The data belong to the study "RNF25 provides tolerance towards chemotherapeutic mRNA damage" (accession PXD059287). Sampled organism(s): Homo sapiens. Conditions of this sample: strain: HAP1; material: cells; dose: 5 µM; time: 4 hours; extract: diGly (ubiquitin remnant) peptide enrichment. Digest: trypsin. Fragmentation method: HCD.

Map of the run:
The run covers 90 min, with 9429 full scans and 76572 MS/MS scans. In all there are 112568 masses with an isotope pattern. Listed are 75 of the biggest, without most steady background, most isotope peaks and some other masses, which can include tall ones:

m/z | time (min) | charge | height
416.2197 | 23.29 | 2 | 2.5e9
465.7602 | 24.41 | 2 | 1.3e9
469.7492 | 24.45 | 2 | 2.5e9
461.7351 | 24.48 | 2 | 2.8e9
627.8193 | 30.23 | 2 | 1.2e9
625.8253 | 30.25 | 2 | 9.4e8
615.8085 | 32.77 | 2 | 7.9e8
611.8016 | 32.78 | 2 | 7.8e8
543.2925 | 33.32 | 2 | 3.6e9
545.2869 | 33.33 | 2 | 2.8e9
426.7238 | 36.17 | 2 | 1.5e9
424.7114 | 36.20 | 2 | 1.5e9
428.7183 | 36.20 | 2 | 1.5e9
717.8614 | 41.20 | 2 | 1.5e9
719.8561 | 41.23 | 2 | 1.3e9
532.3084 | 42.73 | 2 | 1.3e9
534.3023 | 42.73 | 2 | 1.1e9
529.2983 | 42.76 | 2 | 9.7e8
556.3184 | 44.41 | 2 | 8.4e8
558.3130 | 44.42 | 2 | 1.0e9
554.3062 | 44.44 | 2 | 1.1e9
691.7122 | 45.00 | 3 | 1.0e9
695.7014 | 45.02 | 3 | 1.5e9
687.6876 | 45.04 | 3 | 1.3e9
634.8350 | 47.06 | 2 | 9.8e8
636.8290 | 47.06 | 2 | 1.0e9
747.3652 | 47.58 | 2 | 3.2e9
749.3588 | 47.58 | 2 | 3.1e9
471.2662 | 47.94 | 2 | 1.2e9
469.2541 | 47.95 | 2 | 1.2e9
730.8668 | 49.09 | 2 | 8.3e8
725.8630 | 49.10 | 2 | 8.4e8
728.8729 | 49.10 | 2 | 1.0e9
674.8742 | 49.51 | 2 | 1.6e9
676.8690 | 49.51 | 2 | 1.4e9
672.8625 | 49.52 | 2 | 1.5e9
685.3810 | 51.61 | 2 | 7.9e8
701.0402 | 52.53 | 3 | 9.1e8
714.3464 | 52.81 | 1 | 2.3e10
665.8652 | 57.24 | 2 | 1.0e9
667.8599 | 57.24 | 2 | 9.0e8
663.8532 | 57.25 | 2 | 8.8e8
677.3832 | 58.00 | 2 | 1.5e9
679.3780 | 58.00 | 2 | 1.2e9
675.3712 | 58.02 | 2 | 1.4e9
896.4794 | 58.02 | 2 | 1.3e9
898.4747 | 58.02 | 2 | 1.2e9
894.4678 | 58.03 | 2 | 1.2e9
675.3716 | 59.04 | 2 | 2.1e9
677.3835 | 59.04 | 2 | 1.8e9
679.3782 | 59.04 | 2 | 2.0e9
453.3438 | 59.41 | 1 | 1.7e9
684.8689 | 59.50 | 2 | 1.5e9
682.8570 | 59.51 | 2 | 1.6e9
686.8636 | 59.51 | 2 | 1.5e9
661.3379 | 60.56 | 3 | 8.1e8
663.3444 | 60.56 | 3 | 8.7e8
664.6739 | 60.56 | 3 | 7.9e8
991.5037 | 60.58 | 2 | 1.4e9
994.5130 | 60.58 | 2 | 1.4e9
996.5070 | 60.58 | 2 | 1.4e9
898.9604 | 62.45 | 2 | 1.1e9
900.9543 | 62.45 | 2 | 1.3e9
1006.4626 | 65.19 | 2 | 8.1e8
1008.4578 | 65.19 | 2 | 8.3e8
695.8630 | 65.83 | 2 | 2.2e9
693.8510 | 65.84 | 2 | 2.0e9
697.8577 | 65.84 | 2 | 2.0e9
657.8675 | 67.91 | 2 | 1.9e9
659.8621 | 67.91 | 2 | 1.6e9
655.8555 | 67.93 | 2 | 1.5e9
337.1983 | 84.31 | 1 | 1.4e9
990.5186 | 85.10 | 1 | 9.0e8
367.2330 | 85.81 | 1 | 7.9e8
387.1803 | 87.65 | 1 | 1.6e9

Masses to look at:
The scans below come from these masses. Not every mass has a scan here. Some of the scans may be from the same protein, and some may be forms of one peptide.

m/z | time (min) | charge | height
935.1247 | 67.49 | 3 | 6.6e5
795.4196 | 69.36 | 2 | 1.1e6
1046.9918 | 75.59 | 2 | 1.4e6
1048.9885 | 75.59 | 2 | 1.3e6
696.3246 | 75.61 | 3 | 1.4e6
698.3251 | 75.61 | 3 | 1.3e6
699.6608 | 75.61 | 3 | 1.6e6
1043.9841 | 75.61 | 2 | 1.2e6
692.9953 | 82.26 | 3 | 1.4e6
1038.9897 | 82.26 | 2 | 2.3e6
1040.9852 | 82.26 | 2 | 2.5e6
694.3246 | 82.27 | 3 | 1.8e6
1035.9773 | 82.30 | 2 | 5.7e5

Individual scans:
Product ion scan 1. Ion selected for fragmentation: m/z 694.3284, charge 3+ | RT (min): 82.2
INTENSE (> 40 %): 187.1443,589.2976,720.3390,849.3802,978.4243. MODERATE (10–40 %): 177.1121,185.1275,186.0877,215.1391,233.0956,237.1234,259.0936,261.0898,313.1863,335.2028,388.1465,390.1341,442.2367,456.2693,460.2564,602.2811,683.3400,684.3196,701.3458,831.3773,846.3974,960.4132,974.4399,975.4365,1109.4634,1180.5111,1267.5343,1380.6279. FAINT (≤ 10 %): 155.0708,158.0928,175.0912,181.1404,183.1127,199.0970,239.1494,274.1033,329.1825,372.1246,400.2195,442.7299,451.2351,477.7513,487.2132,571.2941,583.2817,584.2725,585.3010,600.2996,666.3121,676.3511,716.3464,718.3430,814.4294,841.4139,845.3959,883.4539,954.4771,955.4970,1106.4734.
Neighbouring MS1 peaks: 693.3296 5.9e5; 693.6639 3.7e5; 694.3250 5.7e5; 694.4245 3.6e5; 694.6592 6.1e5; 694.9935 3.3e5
Fragment assignments: y1 at 185.1275, y2 at 313.1863, y3 at 460.2564, y4 at 589.2976, y5 at 720.3390, y6 at 849.3802, y7 at 978.4243, y8 at 1109.4634, y9 at 1180.5111, y10 at 1267.5343, y11 at 1380.6279, b2 at 215.1391, b3 at 329.1825, b4 at 400.2195, b6 at 602.2811, b7 at 701.3458, b8 at 814.4294, y6-H2O at 831.3773, y7-H2O at 960.4132, b6-H2O at 584.2725, b7-H2O at 683.3400, b7-NH3 at 684.3196, b9-H2O at 883.4539, a2 at 187.1443, int NA-CO at 158.0928, int NA at 186.0877, int ME-CO at 233.0956, int EE at 259.0936, int ME at 261.0898, int ASD at 274.1033, int MEE-H2O at 372.1246, int NASD at 388.1465, int MEE at 390.1341
Call: TLNASDVLSAMEEMEFQR[Label:13C(6)15N(4)]
Chance of being right: 99%
Protein: DNA polymerase epsilon subunit 3 (POLE3, Q9NRF9)

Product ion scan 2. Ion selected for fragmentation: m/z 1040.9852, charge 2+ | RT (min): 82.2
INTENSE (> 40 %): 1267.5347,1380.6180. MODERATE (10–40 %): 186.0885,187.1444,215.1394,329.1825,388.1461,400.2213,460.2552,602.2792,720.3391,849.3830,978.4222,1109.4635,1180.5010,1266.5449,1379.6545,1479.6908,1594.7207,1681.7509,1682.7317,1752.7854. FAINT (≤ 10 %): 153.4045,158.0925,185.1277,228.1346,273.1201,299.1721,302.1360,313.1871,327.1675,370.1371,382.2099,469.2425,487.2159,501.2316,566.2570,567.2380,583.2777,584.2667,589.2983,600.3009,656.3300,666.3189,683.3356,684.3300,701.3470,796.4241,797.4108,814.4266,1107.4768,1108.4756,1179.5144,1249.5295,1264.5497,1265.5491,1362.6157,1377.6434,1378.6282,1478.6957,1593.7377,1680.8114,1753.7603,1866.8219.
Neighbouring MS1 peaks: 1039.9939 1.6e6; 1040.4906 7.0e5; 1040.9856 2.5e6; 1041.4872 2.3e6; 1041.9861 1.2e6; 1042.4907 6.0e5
Same neutral mass as scan 1, at another charge and at about the same time. The peaks in common include that scan's y4, y5, y6, y7, y8, y9, y10 and y11.
Fragment assignments: y1 at 185.1277, y2 at 313.1871, y3 at 460.2552, y4 at 589.2983, y5 at 720.3391, y6 at 849.3830, y7 at 978.4222, y8 at 1109.4635, y9 at 1180.5010, y10 at 1267.5347, y11 at 1380.6180, y12 at 1479.6908, y13 at 1594.7207, y14 at 1681.7509, y15 at 1752.7854, y16 at 1866.8219, b2 at 215.1394, b3 at 329.1825, b4 at 400.2213, b6 at 602.2792, b7 at 701.3470, b8 at 814.4266, y10-H2O at 1249.5295, y11-H2O at 1362.6157, b4-H2O at 382.2099, b5-H2O at 469.2425, b6-H2O at 584.2667, b7-H2O at 683.3356, b8-H2O at 796.4241, b8-NH3 at 797.4108, a2 at 187.1444, int NA-CO at 158.0925, int NA at 186.0885, int LN at 228.1346, int NAS at 273.1201, int LNA at 299.1721, int SDV at 302.1360, int NASD at 388.1461
Call: TLNASDVLSAMEEMEFQR[Label:13C(6)15N(4)]
Chance of being right: 99%
Protein: DNA polymerase epsilon subunit 3 (POLE3, Q9NRF9)

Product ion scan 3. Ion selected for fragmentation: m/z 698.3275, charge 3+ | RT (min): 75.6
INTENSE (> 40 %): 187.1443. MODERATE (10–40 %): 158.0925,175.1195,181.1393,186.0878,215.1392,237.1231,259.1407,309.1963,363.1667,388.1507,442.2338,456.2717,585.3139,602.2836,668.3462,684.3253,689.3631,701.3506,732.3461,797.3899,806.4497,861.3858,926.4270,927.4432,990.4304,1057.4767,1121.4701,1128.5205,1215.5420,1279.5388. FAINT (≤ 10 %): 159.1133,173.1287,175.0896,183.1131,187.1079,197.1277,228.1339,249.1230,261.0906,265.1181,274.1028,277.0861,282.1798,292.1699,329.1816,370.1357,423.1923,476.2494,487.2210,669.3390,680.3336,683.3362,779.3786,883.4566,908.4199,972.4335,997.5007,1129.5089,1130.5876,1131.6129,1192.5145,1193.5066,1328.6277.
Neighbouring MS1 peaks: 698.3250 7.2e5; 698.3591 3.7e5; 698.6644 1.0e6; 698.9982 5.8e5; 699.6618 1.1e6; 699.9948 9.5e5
Relative to scan 1, this peptide measures about 12.00 Da heavier. Recurring here: scan 1's b2, b3, b6 and b7. Shifted by that mass: that scan's y5 to 732.3461, y6 to 861.3858, y7 to 990.4304, y8 to 1121.4701, y9 to 1192.5145.
Fragment assignments: y1 at 181.1393, y2 at 309.1963, y3 at 456.2717, y4 at 585.3139, y5 at 732.3461, y6 at 861.3858, y7 at 990.4304, y8 at 1121.4701, y9 at 1192.5145, y10 at 1279.5388, b2 at 215.1392, b3 at 329.1816, b6 at 602.2836, b7 at 701.3506, y2-NH3 at 292.1699, y5-CH4SO at 668.3462, y6-CH4SO at 797.3899, y7-CH4SO at 926.4270, y7-H2O at 972.4335, y8-CH4SO at 1057.4767, y11-CH4SO at 1328.6277, b2-H2O at 197.1277, b7-H2O at 683.3362, b7-NH3 at 684.3253, b9-H2O at 883.4566, b12-NH3 at 1215.5420, a2 at 187.1443, int NA-CO at 158.0925, int NA at 186.0878, int LN at 228.1339, int ME at 261.0906, int ASD at 274.1028, int EM[Oxidation] at 277.0861
Call: TLNASDVLSAMEEM[Oxidation]EFQR[Label:13C(6)]
Chance of being right: 99%
Protein: DNA polymerase epsilon subunit 3 (POLE3, Q9NRF9)

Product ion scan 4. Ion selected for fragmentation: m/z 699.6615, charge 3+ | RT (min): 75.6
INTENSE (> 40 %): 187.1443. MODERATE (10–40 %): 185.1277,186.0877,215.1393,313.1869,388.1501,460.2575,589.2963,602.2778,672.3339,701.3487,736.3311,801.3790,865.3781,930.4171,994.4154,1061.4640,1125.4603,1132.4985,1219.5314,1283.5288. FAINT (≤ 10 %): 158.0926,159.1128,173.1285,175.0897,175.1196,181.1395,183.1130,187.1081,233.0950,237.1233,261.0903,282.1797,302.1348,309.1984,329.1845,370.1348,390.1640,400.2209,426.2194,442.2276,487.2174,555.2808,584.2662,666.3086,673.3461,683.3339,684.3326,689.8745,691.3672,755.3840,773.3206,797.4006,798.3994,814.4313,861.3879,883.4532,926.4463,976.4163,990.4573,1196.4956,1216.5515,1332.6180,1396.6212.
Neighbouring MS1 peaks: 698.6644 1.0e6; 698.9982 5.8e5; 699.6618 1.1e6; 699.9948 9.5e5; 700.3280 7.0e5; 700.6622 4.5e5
Compared with scan 1, this peptide measures about 16.00 Da heavier. The peaks in common include that scan's b4, b6, b7, b8, y1, y2, y3 and y4. Moved by the same mass: that scan's y5 to 736.3311, y6 to 865.3781, y7 to 994.4154, y8 to 1125.4603, y9 to 1196.4956.
Fragment assignments: y1 at 185.1277, y2 at 313.1869, y3 at 460.2575, y4 at 589.2963, y5 at 736.3311, y6 at 865.3781, y7 at 994.4154, y8 at 1125.4603, y9 at 1196.4956, y10 at 1283.5288, y11 at 1396.6212, b2 at 215.1393, b3 at 329.1845, b4 at 400.2209, b6 at 602.2778, b7 at 701.3487, b8 at 814.4313, y5-CH4SO at 672.3339, y6-CH4SO at 801.3790, y7-CH4SO at 930.4171, y7-H2O at 976.4163, y8-CH4SO at 1061.4640, y9-CH4SO at 1132.4985, y10-CH4SO at 1219.5314, y11-CH4SO at 1332.6180, b6-H2O at 584.2662, b7-H2O at 683.3339, b8-NH3 at 797.4006, b9-H2O at 883.4532, a2 at 187.1443, int NA-CO at 158.0926, int NA at 186.0877, int ME-CO at 233.0950, int ME at 261.0903, int SDV at 302.1348, int NASD at 388.1501
Call: TLNASDVLSAMEEM[Oxidation]EFQR[Label:13C(6)15N(4)]
Chance of being right: 90%
Protein: DNA polymerase epsilon subunit 3 (POLE3, Q9NRF9)

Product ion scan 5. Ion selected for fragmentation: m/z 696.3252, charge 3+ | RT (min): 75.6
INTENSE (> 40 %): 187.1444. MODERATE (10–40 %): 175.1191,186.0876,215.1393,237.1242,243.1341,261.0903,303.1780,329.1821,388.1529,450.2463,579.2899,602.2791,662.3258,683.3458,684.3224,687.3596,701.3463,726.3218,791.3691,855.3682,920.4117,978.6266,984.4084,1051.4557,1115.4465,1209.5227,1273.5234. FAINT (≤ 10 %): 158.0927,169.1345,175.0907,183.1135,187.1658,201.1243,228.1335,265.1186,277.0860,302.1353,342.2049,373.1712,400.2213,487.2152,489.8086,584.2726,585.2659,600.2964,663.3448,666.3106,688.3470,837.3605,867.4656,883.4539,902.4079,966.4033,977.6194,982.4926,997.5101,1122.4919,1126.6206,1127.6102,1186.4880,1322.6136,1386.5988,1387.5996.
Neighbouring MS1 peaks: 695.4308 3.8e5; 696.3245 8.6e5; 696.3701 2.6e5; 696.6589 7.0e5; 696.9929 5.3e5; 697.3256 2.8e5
Against scan 3, the neutral mass is about 6.01 Da lighter. Shared peaks include scan 3's b2, b3, b6 and b7. Shifted by that mass: scan 3's y5 to 726.3218, y6 to 855.3682, y7 to 984.4084, y8 to 1115.4465, y9 to 1186.4880.
Fragment assignments: y1 at 175.1191, y2 at 303.1780, y3 at 450.2463, y4 at 579.2899, y5 at 726.3218, y6 at 855.3682, y7 at 984.4084, y8 at 1115.4465, y9 at 1186.4880, y10 at 1273.5234, y11 at 1386.5988, b2 at 215.1393, b3 at 329.1821, b4 at 400.2213, b6 at 602.2791, b7 at 701.3463, y1-NH3 at 158.0927, y5-CH4SO at 662.3258, y6-CH4SO at 791.3691, y6-H2O at 837.3605, y7-CH4SO at 920.4117, y7-H2O at 966.4033, y8-CH4SO at 1051.4557, y9-CH4SO at 1122.4919, y10-CH4SO at 1209.5227, y11-CH4SO at 1322.6136, b6-H2O at 584.2726, b7-NH3 at 684.3224, b9-H2O at 883.4539, a2 at 187.1444, int LS-H2O at 183.1135, int NA at 186.0876, int LS at 201.1243, int LN at 228.1335, int ME at 261.0903, int EM[Oxidation] at 277.0860, int SDV at 302.1353, int ASDV at 373.1712, y11 iso1 at 1387.5996
Call: TLNASDVLSAMEEM[Oxidation]EFQR
Chance of being right: 90%
Protein: DNA polymerase epsilon subunit 3 (POLE3, Q9NRF9)

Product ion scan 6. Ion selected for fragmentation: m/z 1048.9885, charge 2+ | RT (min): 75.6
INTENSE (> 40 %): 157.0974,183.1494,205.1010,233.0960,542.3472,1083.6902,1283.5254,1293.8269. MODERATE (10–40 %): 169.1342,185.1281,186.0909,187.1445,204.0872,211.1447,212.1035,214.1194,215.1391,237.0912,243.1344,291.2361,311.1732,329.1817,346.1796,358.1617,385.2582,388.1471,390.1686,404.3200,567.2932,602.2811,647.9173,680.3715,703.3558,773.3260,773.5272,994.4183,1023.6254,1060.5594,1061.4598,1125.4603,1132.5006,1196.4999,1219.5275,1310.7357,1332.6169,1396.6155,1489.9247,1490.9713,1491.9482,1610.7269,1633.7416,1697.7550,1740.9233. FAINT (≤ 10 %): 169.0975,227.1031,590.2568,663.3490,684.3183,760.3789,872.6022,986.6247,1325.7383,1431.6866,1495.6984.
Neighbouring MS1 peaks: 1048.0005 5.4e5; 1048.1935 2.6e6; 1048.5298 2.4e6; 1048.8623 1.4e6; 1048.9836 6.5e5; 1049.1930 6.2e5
The same neutral mass as scan 4, at another charge and at about the same time. Recurring here: scan 4's b3, b6, y1, y7, y8, y9, y10 and y11.
Fragment assignments: y1 at 185.1281, y7 at 994.4183, y8 at 1125.4603, y9 at 1196.4999, y10 at 1283.5254, y11 at 1396.6155, y12 at 1495.6984, y13 at 1610.7269, y14 at 1697.7550, b2 at 215.1391, b3 at 329.1817, b6 at 602.2811, y8-CH4SO at 1061.4598, y9-CH4SO at 1132.5006, y10-CH4SO at 1219.5275, y11-CH4SO at 1332.6169, y12-CH4SO at 1431.6866, y14-CH4SO at 1633.7416, b3-H2O at 311.1732, b7-NH3 at 684.3183, a2 at 187.1445, int NASD at 388.1471
Call: TLNASDVLSAMEEM[Oxidation]EFQR[Label:13C(6)15N(4)]
Chance of being right: 85%
Could also be: other [15%]
Protein: DNA polymerase epsilon subunit 3 (POLE3, Q9NRF9)

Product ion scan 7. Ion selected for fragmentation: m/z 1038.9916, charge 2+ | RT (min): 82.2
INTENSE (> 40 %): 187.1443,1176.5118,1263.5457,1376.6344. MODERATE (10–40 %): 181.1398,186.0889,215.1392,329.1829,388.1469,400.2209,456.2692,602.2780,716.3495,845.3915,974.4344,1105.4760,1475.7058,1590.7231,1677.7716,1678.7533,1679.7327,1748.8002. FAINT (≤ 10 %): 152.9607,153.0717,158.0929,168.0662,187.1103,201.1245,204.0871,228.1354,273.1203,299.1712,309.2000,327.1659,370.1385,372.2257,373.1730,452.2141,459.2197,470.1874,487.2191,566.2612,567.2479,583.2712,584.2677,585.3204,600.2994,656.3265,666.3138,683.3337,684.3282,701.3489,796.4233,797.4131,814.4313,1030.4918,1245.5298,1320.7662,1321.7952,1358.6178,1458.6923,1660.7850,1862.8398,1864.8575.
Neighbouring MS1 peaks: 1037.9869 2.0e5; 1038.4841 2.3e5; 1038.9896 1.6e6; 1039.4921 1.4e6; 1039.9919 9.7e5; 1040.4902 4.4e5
Relative to scan 3, the neutral mass is about 15.99 Da lighter. The peaks in common include scan 3's b2, b3, b6, b7, y1, y2 and y3. Shifted by that mass: scan 3's y5 to 716.3495, y6 to 845.3915, y7 to 974.4344, y8 to 1105.4760, y9 to 1176.5118.
Fragment assignments: y1 at 181.1398, y2 at 309.2000, y3 at 456.2692, y5 at 716.3495, y6 at 845.3915, y7 at 974.4344, y8 at 1105.4760, y9 at 1176.5118, y10 at 1263.5457, y11 at 1376.6344, y12 at 1475.7058, y13 at 1590.7231, y14 at 1677.7716, y15 at 1748.8002, y16 at 1862.8398, b2 at 215.1392, b3 at 329.1829, b4 at 400.2209, b6 at 602.2780, b7 at 701.3489, b8 at 814.4313, y10-H2O at 1245.5298, y11-H2O at 1358.6178, y12-NH3 at 1458.6923, b6-H2O at 584.2677, b7-H2O at 683.3337, b7-NH3 at 684.3282, b8-H2O at 796.4233, b8-NH3 at 797.4131, a2 at 187.1443, a4 at 372.2257, int NA-CO at 158.0929, int NA at 186.0889, int LS at 201.1245, int LN at 228.1354, int NAS at 273.1203, int LNA at 299.1712, int ASDV at 373.1730, int NASD at 388.1469
Call: TLNASDVLSAMEEMEFQR[Label:13C(6)]
Chance of being right: 99%
Protein: DNA polymerase epsilon subunit 3 (POLE3, Q9NRF9)

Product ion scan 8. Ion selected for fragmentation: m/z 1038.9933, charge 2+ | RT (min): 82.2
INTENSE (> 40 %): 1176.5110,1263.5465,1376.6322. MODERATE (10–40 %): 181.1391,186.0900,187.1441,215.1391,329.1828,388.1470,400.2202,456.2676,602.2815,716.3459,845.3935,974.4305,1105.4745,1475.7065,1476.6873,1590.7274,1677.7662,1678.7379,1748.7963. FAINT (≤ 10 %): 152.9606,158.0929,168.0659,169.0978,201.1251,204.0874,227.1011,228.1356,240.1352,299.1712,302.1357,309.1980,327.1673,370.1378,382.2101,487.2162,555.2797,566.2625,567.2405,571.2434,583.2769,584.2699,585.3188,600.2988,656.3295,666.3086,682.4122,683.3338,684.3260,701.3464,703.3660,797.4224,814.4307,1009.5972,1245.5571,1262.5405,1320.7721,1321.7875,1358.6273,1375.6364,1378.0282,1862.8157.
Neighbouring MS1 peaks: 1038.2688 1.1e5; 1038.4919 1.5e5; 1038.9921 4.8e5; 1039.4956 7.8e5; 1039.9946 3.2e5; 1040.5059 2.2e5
The same precursor as scan 7 and at about the same time. The peaks in common include scan 7's y8, y9, y10, y11, y12, y13, y14 and y15.
Fragment assignments: y1 at 181.1391, y2 at 309.1980, y3 at 456.2676, y5 at 716.3459, y6 at 845.3935, y7 at 974.4305, y8 at 1105.4745, y9 at 1176.5110, y10 at 1263.5465, y11 at 1376.6322, y12 at 1475.7065, y13 at 1590.7274, y14 at 1677.7662, y15 at 1748.7963, b2 at 215.1391, b3 at 329.1828, b4 at 400.2202, b6 at 602.2815, b7 at 701.3464, b8 at 814.4307, y11-H2O at 1358.6273, b4-H2O at 382.2101, b6-H2O at 584.2699, b7-H2O at 683.3338, b7-NH3 at 684.3260, a2 at 187.1441, int LS at 201.1251, int LN at 228.1356, int LNA at 299.1712, int SDV at 302.1357, int NASD at 388.1470
Call: TLNASDVLSAMEEMEFQR[Label:13C(6)]
Chance of being right: 99%
Protein: DNA polymerase epsilon subunit 3 (POLE3, Q9NRF9)

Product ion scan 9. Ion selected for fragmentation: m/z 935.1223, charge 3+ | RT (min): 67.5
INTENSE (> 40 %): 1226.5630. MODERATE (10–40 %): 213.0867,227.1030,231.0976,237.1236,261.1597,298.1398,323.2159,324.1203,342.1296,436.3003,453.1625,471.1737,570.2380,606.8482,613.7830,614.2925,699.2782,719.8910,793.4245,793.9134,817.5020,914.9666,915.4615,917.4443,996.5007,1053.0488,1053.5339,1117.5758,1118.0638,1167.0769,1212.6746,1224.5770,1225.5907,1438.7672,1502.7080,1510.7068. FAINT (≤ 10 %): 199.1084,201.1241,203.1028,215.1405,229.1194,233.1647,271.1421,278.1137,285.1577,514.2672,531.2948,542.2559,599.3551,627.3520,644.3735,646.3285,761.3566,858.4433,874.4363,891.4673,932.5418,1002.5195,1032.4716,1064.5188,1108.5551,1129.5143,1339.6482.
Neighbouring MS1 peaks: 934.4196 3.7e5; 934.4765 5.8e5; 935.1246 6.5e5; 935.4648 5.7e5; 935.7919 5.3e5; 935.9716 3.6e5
Fragment assignments: y4 at 646.3285, y5 at 761.3566, y6 at 874.4363, y7 at 1002.5195, y9 at 1212.6746, y9^2 at 606.8482, y11 at 1438.7672, y11^2 at 719.8910, y12^2 at 793.4245, y14^2 at 914.9666, y15^2 at 996.5007, y16^2 at 1053.0488, y17^2 at 1117.5758, y18^2 at 1167.0769, b3 at 342.1296, b4 at 471.1737, b5 at 570.2380, b6 at 699.2782, y17-H2O^2 at 1108.5551, b3-H2O at 324.1203, b4-H2O at 453.1625, a2 at 213.0867, int PE-CO at 199.1084, int EV-CO at 201.1241, int ET-CO at 203.1028, int PE at 227.1030, int EV at 229.1194, int ET at 231.0976, int YN at 278.1137, int KLDK[GG] at 599.3551, y14^2 iso1 at 915.4615
Call: [Gln->pyro-Glu]-QETEVELYNEFPEPIKLDK[GG]NDR
Chance of being right: 99%
Protein: Ras-related protein Rab-7a (RAB7A, P51149)

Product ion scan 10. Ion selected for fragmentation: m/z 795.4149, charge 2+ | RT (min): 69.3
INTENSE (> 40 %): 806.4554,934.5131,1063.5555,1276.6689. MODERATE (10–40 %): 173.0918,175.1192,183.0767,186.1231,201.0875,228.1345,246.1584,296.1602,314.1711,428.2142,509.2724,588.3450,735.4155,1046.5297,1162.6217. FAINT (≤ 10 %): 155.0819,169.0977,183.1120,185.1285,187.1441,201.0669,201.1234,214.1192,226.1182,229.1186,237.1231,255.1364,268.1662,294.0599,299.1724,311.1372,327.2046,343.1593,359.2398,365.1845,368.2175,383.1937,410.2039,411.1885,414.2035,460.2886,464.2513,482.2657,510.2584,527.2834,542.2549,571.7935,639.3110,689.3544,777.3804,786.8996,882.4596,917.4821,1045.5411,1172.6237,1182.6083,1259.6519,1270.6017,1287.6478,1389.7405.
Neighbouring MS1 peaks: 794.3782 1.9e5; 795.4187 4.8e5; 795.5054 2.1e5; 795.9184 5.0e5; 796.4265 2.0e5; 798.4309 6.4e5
Fragment assignments: y1 at 175.1192, y2 at 246.1584, y3 at 359.2398, y4 at 460.2886, y5 at 588.3450, y6 at 735.4155, y7 at 806.4554, y8 at 934.5131, y9 at 1063.5555, y10 at 1162.6217, y11 at 1276.6689, y12 at 1389.7405, b2 at 201.0875, b3 at 314.1711, b4 at 428.2142, b5 at 527.2834, y8-NH3 at 917.4821, y9-H2O at 1045.5411, y9-NH3 at 1046.5297, b2-H2O at 183.0767, b3-H2O at 296.1602, b4-H2O at 410.2039, b4-NH3 at 411.1885, b5-H2O at 509.2724, b5-NH3 at 510.2584, a2 at 173.0918, prec-NH3^2 at 786.8996, int AI at 185.1285, int NV-CO at 186.1231, int VE-CO at 201.1234, int NV at 214.1192, int IN at 228.1345, int VE at 229.1186, int AIN at 299.1724, int INV at 327.2046, int NVE at 343.1593
Call: EAINVEQAFQTIAR
Chance of being right: 99%
Protein: Ras-related protein Rab-7a (RAB7A, P51149)

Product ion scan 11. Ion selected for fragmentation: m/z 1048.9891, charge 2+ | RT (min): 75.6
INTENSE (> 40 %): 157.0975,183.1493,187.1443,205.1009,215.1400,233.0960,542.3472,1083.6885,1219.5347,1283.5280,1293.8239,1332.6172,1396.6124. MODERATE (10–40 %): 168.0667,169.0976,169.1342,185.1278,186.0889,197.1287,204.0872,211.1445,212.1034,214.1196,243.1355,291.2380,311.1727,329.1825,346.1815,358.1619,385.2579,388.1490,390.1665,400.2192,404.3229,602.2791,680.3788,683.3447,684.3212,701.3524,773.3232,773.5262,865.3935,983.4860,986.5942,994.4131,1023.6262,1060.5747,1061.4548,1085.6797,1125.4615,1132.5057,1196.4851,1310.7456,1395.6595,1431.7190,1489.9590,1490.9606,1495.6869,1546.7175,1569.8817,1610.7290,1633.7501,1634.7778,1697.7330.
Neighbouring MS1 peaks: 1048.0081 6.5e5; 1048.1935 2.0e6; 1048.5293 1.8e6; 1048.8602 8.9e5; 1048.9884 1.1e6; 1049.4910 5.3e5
Same neutral mass as scan 4, in a different charge state and at about the same time. The peaks in common include that scan's b6, b7, y1, y7, y8, y9, y10 and y11.
Fragment assignments: y1 at 185.1278, y7 at 994.4131, y8 at 1125.4615, y9 at 1196.4851, y10 at 1283.5280, y11 at 1396.6124, y12 at 1495.6869, y13 at 1610.7290, y14 at 1697.7330, b2 at 215.1400, b3 at 329.1825, b4 at 400.2192, b6 at 602.2791, b7 at 701.3524, y8-CH4SO at 1061.4548, y9-CH4SO at 1132.5057, y10-CH4SO at 1219.5347, y11-CH4SO at 1332.6172, y13-CH4SO at 1546.7175, y14-CH4SO at 1633.7501, b2-H2O at 197.1287, b3-H2O at 311.1727, b7-H2O at 683.3447, b7-NH3 at 684.3212, a2 at 187.1443, int NASD at 388.1490
Call: TLNASDVLSAMEEM[Oxidation]EFQR[Label:13C(6)15N(4)]
Chance of being right: 85%
Could also be: other [15%]
Protein: DNA polymerase epsilon subunit 3 (POLE3, Q9NRF9)

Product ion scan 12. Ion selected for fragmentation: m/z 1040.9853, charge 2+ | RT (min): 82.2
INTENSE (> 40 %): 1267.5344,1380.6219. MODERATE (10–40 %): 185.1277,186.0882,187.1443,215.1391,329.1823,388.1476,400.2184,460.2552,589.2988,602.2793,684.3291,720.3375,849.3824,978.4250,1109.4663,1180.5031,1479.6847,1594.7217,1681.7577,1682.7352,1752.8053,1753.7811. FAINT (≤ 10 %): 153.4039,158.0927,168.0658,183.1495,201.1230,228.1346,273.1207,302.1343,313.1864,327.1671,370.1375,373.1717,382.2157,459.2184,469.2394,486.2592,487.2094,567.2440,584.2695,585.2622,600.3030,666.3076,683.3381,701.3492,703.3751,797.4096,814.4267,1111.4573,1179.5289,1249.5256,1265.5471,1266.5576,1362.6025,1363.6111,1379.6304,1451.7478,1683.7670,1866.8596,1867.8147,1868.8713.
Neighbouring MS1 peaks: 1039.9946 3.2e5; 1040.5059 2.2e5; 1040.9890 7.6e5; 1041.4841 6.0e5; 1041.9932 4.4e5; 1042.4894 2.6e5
Same precursor as scan 2 and at about the same time. Shared peaks include that scan's y7, y8, y9, y10, y11, y12, y13 and y14.
Fragment assignments: y1 at 185.1277, y2 at 313.1864, y3 at 460.2552, y4 at 589.2988, y5 at 720.3375, y6 at 849.3824, y7 at 978.4250, y8 at 1109.4663, y9 at 1180.5031, y10 at 1267.5344, y11 at 1380.6219, y12 at 1479.6847, y13 at 1594.7217, y14 at 1681.7577, b2 at 215.1391, b3 at 329.1823, b4 at 400.2184, b6 at 602.2793, b7 at 701.3492, b8 at 814.4267, y10-H2O at 1249.5256, y11-H2O at 1362.6025, b5-H2O at 469.2394, b6-H2O at 584.2695, b7-H2O at 683.3381, b8-NH3 at 797.4096, a2 at 187.1443, int NA-CO at 158.0927, int NA at 186.0882, int LS at 201.1230, int LN at 228.1346, int NAS at 273.1207, int SDV at 302.1343, int ASDV at 373.1717, int NASD at 388.1476, y11-H2O iso1 at 1363.6111
Call: TLNASDVLSAMEEMEFQR[Label:13C(6)15N(4)]
Chance of being right: 99%
Protein: DNA polymerase epsilon subunit 3 (POLE3, Q9NRF9)

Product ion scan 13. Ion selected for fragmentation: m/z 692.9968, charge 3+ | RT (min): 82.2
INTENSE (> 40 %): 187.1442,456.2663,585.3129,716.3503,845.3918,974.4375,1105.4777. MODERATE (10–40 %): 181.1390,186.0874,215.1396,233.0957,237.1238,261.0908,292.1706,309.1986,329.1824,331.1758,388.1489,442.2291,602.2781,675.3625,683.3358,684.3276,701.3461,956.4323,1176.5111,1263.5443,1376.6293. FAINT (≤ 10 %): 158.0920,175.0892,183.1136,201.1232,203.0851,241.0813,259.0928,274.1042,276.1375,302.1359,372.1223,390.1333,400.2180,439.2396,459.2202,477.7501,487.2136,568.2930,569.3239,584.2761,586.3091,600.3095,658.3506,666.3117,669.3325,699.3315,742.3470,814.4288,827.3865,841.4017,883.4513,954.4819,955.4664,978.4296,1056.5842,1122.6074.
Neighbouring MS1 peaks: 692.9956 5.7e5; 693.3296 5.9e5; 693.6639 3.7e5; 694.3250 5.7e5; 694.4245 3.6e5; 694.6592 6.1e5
The same neutral mass as scan 7, in a different charge state and at about the same time. Recurring here: that scan's y3, y5, y6, y7, y8, y9, y10 and y11.
Fragment assignments: y1 at 181.1390, y2 at 309.1986, y3 at 456.2663, y4 at 585.3129, y5 at 716.3503, y6 at 845.3918, y7 at 974.4375, y8 at 1105.4777, y9 at 1176.5111, y10 at 1263.5443, y11 at 1376.6293, b2 at 215.1396, b3 at 329.1824, b4 at 400.2180, b6 at 602.2781, b7 at 701.3461, b8 at 814.4288, y2-NH3 at 292.1706, y3-NH3 at 439.2396, y6-H2O at 827.3865, y7-H2O at 956.4323, b7-H2O at 683.3358, b9-H2O at 883.4513, b10-H2O at 954.4819, b10-NH3 at 955.4664, a2 at 187.1442, int NA-CO at 158.0920, int AM-CO at 175.0892, int LS-H2O at 183.1136, int NA at 186.0874, int LS at 201.1232, int AM at 203.0851, int ME-CO at 233.0957, int EE-H2O at 241.0813, int EE at 259.0928, int ME at 261.0908, int ASD at 274.1042, int SDV at 302.1359, int MEE-H2O at 372.1223, int NASD at 388.1489, int MEE at 390.1333
Call: TLNASDVLSAMEEMEFQR[Label:13C(6)]
Chance of being right: 99%
Protein: DNA polymerase epsilon subunit 3 (POLE3, Q9NRF9)

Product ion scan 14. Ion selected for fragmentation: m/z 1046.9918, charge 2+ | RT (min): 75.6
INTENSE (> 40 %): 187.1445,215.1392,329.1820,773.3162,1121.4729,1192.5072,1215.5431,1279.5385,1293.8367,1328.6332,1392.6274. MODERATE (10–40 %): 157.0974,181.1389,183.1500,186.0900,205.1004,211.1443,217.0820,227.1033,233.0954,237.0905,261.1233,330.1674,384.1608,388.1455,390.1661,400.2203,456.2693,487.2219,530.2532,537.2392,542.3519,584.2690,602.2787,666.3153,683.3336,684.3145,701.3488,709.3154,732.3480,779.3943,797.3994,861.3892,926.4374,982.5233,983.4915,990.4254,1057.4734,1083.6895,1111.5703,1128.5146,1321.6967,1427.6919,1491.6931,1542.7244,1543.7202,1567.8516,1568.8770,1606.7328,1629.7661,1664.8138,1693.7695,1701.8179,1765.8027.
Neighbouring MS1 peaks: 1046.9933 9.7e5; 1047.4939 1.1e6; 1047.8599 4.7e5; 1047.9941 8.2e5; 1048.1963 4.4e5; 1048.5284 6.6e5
The same neutral mass as scan 3, in a different charge state and at about the same time. Recurring here: that scan's y1, y3, y5, y6, y7, y8, y9 and y10.
Fragment assignments: y1 at 181.1389, y3 at 456.2693, y5 at 732.3480, y6 at 861.3892, y7 at 990.4254, y8 at 1121.4729, y9 at 1192.5072, y10 at 1279.5385, y11 at 1392.6274, y12 at 1491.6931, y13 at 1606.7328, y14 at 1693.7695, b2 at 215.1392, b3 at 329.1820, b4 at 400.2203, b6 at 602.2787, b7 at 701.3488, y7-CH4SO at 926.4374, y8-CH4SO at 1057.4734, y9-CH4SO at 1128.5146, y11-CH4SO at 1328.6332, y12-CH4SO at 1427.6919, y13-CH4SO at 1542.7244, y14-CH4SO at 1629.7661, b6-H2O at 584.2690, b7-H2O at 683.3336, b7-NH3 at 684.3145, b8-NH3 at 797.3994, b12-NH3 at 1215.5431, a2 at 187.1445, int NASD at 388.1455, y13-CH4SO iso1 at 1543.7202
Call: TLNASDVLSAMEEM[Oxidation]EFQR[Label:13C(6)]
Chance of being right: 99%
Protein: DNA polymerase epsilon subunit 3 (POLE3, Q9NRF9)

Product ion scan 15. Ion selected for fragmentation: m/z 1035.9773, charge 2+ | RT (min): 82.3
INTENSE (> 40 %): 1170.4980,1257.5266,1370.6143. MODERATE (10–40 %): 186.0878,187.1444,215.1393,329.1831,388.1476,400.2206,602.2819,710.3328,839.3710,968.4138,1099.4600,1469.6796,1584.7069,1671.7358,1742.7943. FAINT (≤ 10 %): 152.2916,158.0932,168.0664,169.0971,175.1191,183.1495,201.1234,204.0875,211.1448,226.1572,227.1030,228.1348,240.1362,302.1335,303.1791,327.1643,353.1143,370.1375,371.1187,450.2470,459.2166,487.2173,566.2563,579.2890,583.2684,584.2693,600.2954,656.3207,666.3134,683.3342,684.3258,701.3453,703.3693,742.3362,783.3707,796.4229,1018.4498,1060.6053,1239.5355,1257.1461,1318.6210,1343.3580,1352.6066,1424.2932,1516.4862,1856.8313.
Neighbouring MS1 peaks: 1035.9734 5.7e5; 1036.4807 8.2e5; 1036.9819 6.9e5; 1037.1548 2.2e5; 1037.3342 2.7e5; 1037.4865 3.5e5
Against scan 13, this peptide measures about 6.03 Da lighter. Shared peaks include scan 13's b2, b3, b4, b6 and b7. Moved by the same mass: that scan's y2 to 303.1791, y3 to 450.2470, y4 to 579.2890, y5 to 710.3328, y6 to 839.3710.
Fragment assignments: y1 at 175.1191, y2 at 303.1791, y3 at 450.2470, y4 at 579.2890, y5 at 710.3328, y6 at 839.3710, y7 at 968.4138, y8 at 1099.4600, y9 at 1170.4980, y10 at 1257.5266, y11 at 1370.6143, y12 at 1469.6796, y13 at 1584.7069, y14 at 1671.7358, y15 at 1742.7943, y16 at 1856.8313, b2 at 215.1393, b3 at 329.1831, b4 at 400.2206, b6 at 602.2819, b7 at 701.3453, y1-NH3 at 158.0932, y11-H2O at 1352.6066, b6-H2O at 584.2693, b7-H2O at 683.3342, b7-NH3 at 684.3258, b8-H2O at 796.4229, a2 at 187.1444, int NA at 186.0878, int LS at 201.1234, int LN at 228.1348, int SDV at 302.1335, int NASD at 388.1476
Call: TLNASDVLSAMEEMEFQR
Chance of being right: 99%
Protein: DNA polymerase epsilon subunit 3 (POLE3, Q9NRF9)

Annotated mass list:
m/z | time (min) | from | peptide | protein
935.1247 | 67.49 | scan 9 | [Gln->pyro-Glu]-QETEVELYNEFPEPIKLDK[GG]NDR | RAB7A
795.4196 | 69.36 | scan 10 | EAINVEQAFQTIAR | RAB7A
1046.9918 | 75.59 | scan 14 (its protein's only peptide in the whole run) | TLNASDVLSAMEEM[Oxidation]EFQR[Label:13C(6)] | POLE3 (rests on one peptide)
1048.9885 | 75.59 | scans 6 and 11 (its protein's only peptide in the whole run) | TLNASDVLSAMEEM[Oxidation]EFQR[Label:13C(6)15N(4)] | POLE3 (rests on one peptide)
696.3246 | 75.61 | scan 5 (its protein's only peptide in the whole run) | TLNASDVLSAMEEM[Oxidation]EFQR | POLE3 (rests on one peptide)
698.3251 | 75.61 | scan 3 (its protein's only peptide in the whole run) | TLNASDVLSAMEEM[Oxidation]EFQR[Label:13C(6)] | POLE3 (rests on one peptide)
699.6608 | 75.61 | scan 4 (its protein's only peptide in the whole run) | TLNASDVLSAMEEM[Oxidation]EFQR[Label:13C(6)15N(4)] | POLE3 (rests on one peptide)
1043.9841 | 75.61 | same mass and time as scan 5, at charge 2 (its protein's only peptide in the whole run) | TLNASDVLSAMEEM[Oxidation]EFQR | POLE3 (rests on one peptide)
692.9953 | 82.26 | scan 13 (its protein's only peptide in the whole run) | TLNASDVLSAMEEMEFQR[Label:13C(6)] | POLE3 (rests on one peptide)
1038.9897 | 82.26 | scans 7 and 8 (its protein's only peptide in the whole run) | TLNASDVLSAMEEMEFQR[Label:13C(6)] | POLE3 (rests on one peptide)
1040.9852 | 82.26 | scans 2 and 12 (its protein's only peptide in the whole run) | TLNASDVLSAMEEMEFQR[Label:13C(6)15N(4)] | POLE3 (rests on one peptide)
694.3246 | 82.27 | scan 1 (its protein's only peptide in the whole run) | TLNASDVLSAMEEMEFQR[Label:13C(6)15N(4)] | POLE3 (rests on one peptide)
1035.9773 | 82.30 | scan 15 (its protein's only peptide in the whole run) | TLNASDVLSAMEEMEFQR | POLE3 (rests on one peptide)

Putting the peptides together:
- Scans 9 and 10: 2 peptides of Ras-related protein Rab-7a (RAB7A, P51149). These scans cover residues 158-171 and 176-197 of its 207 residues.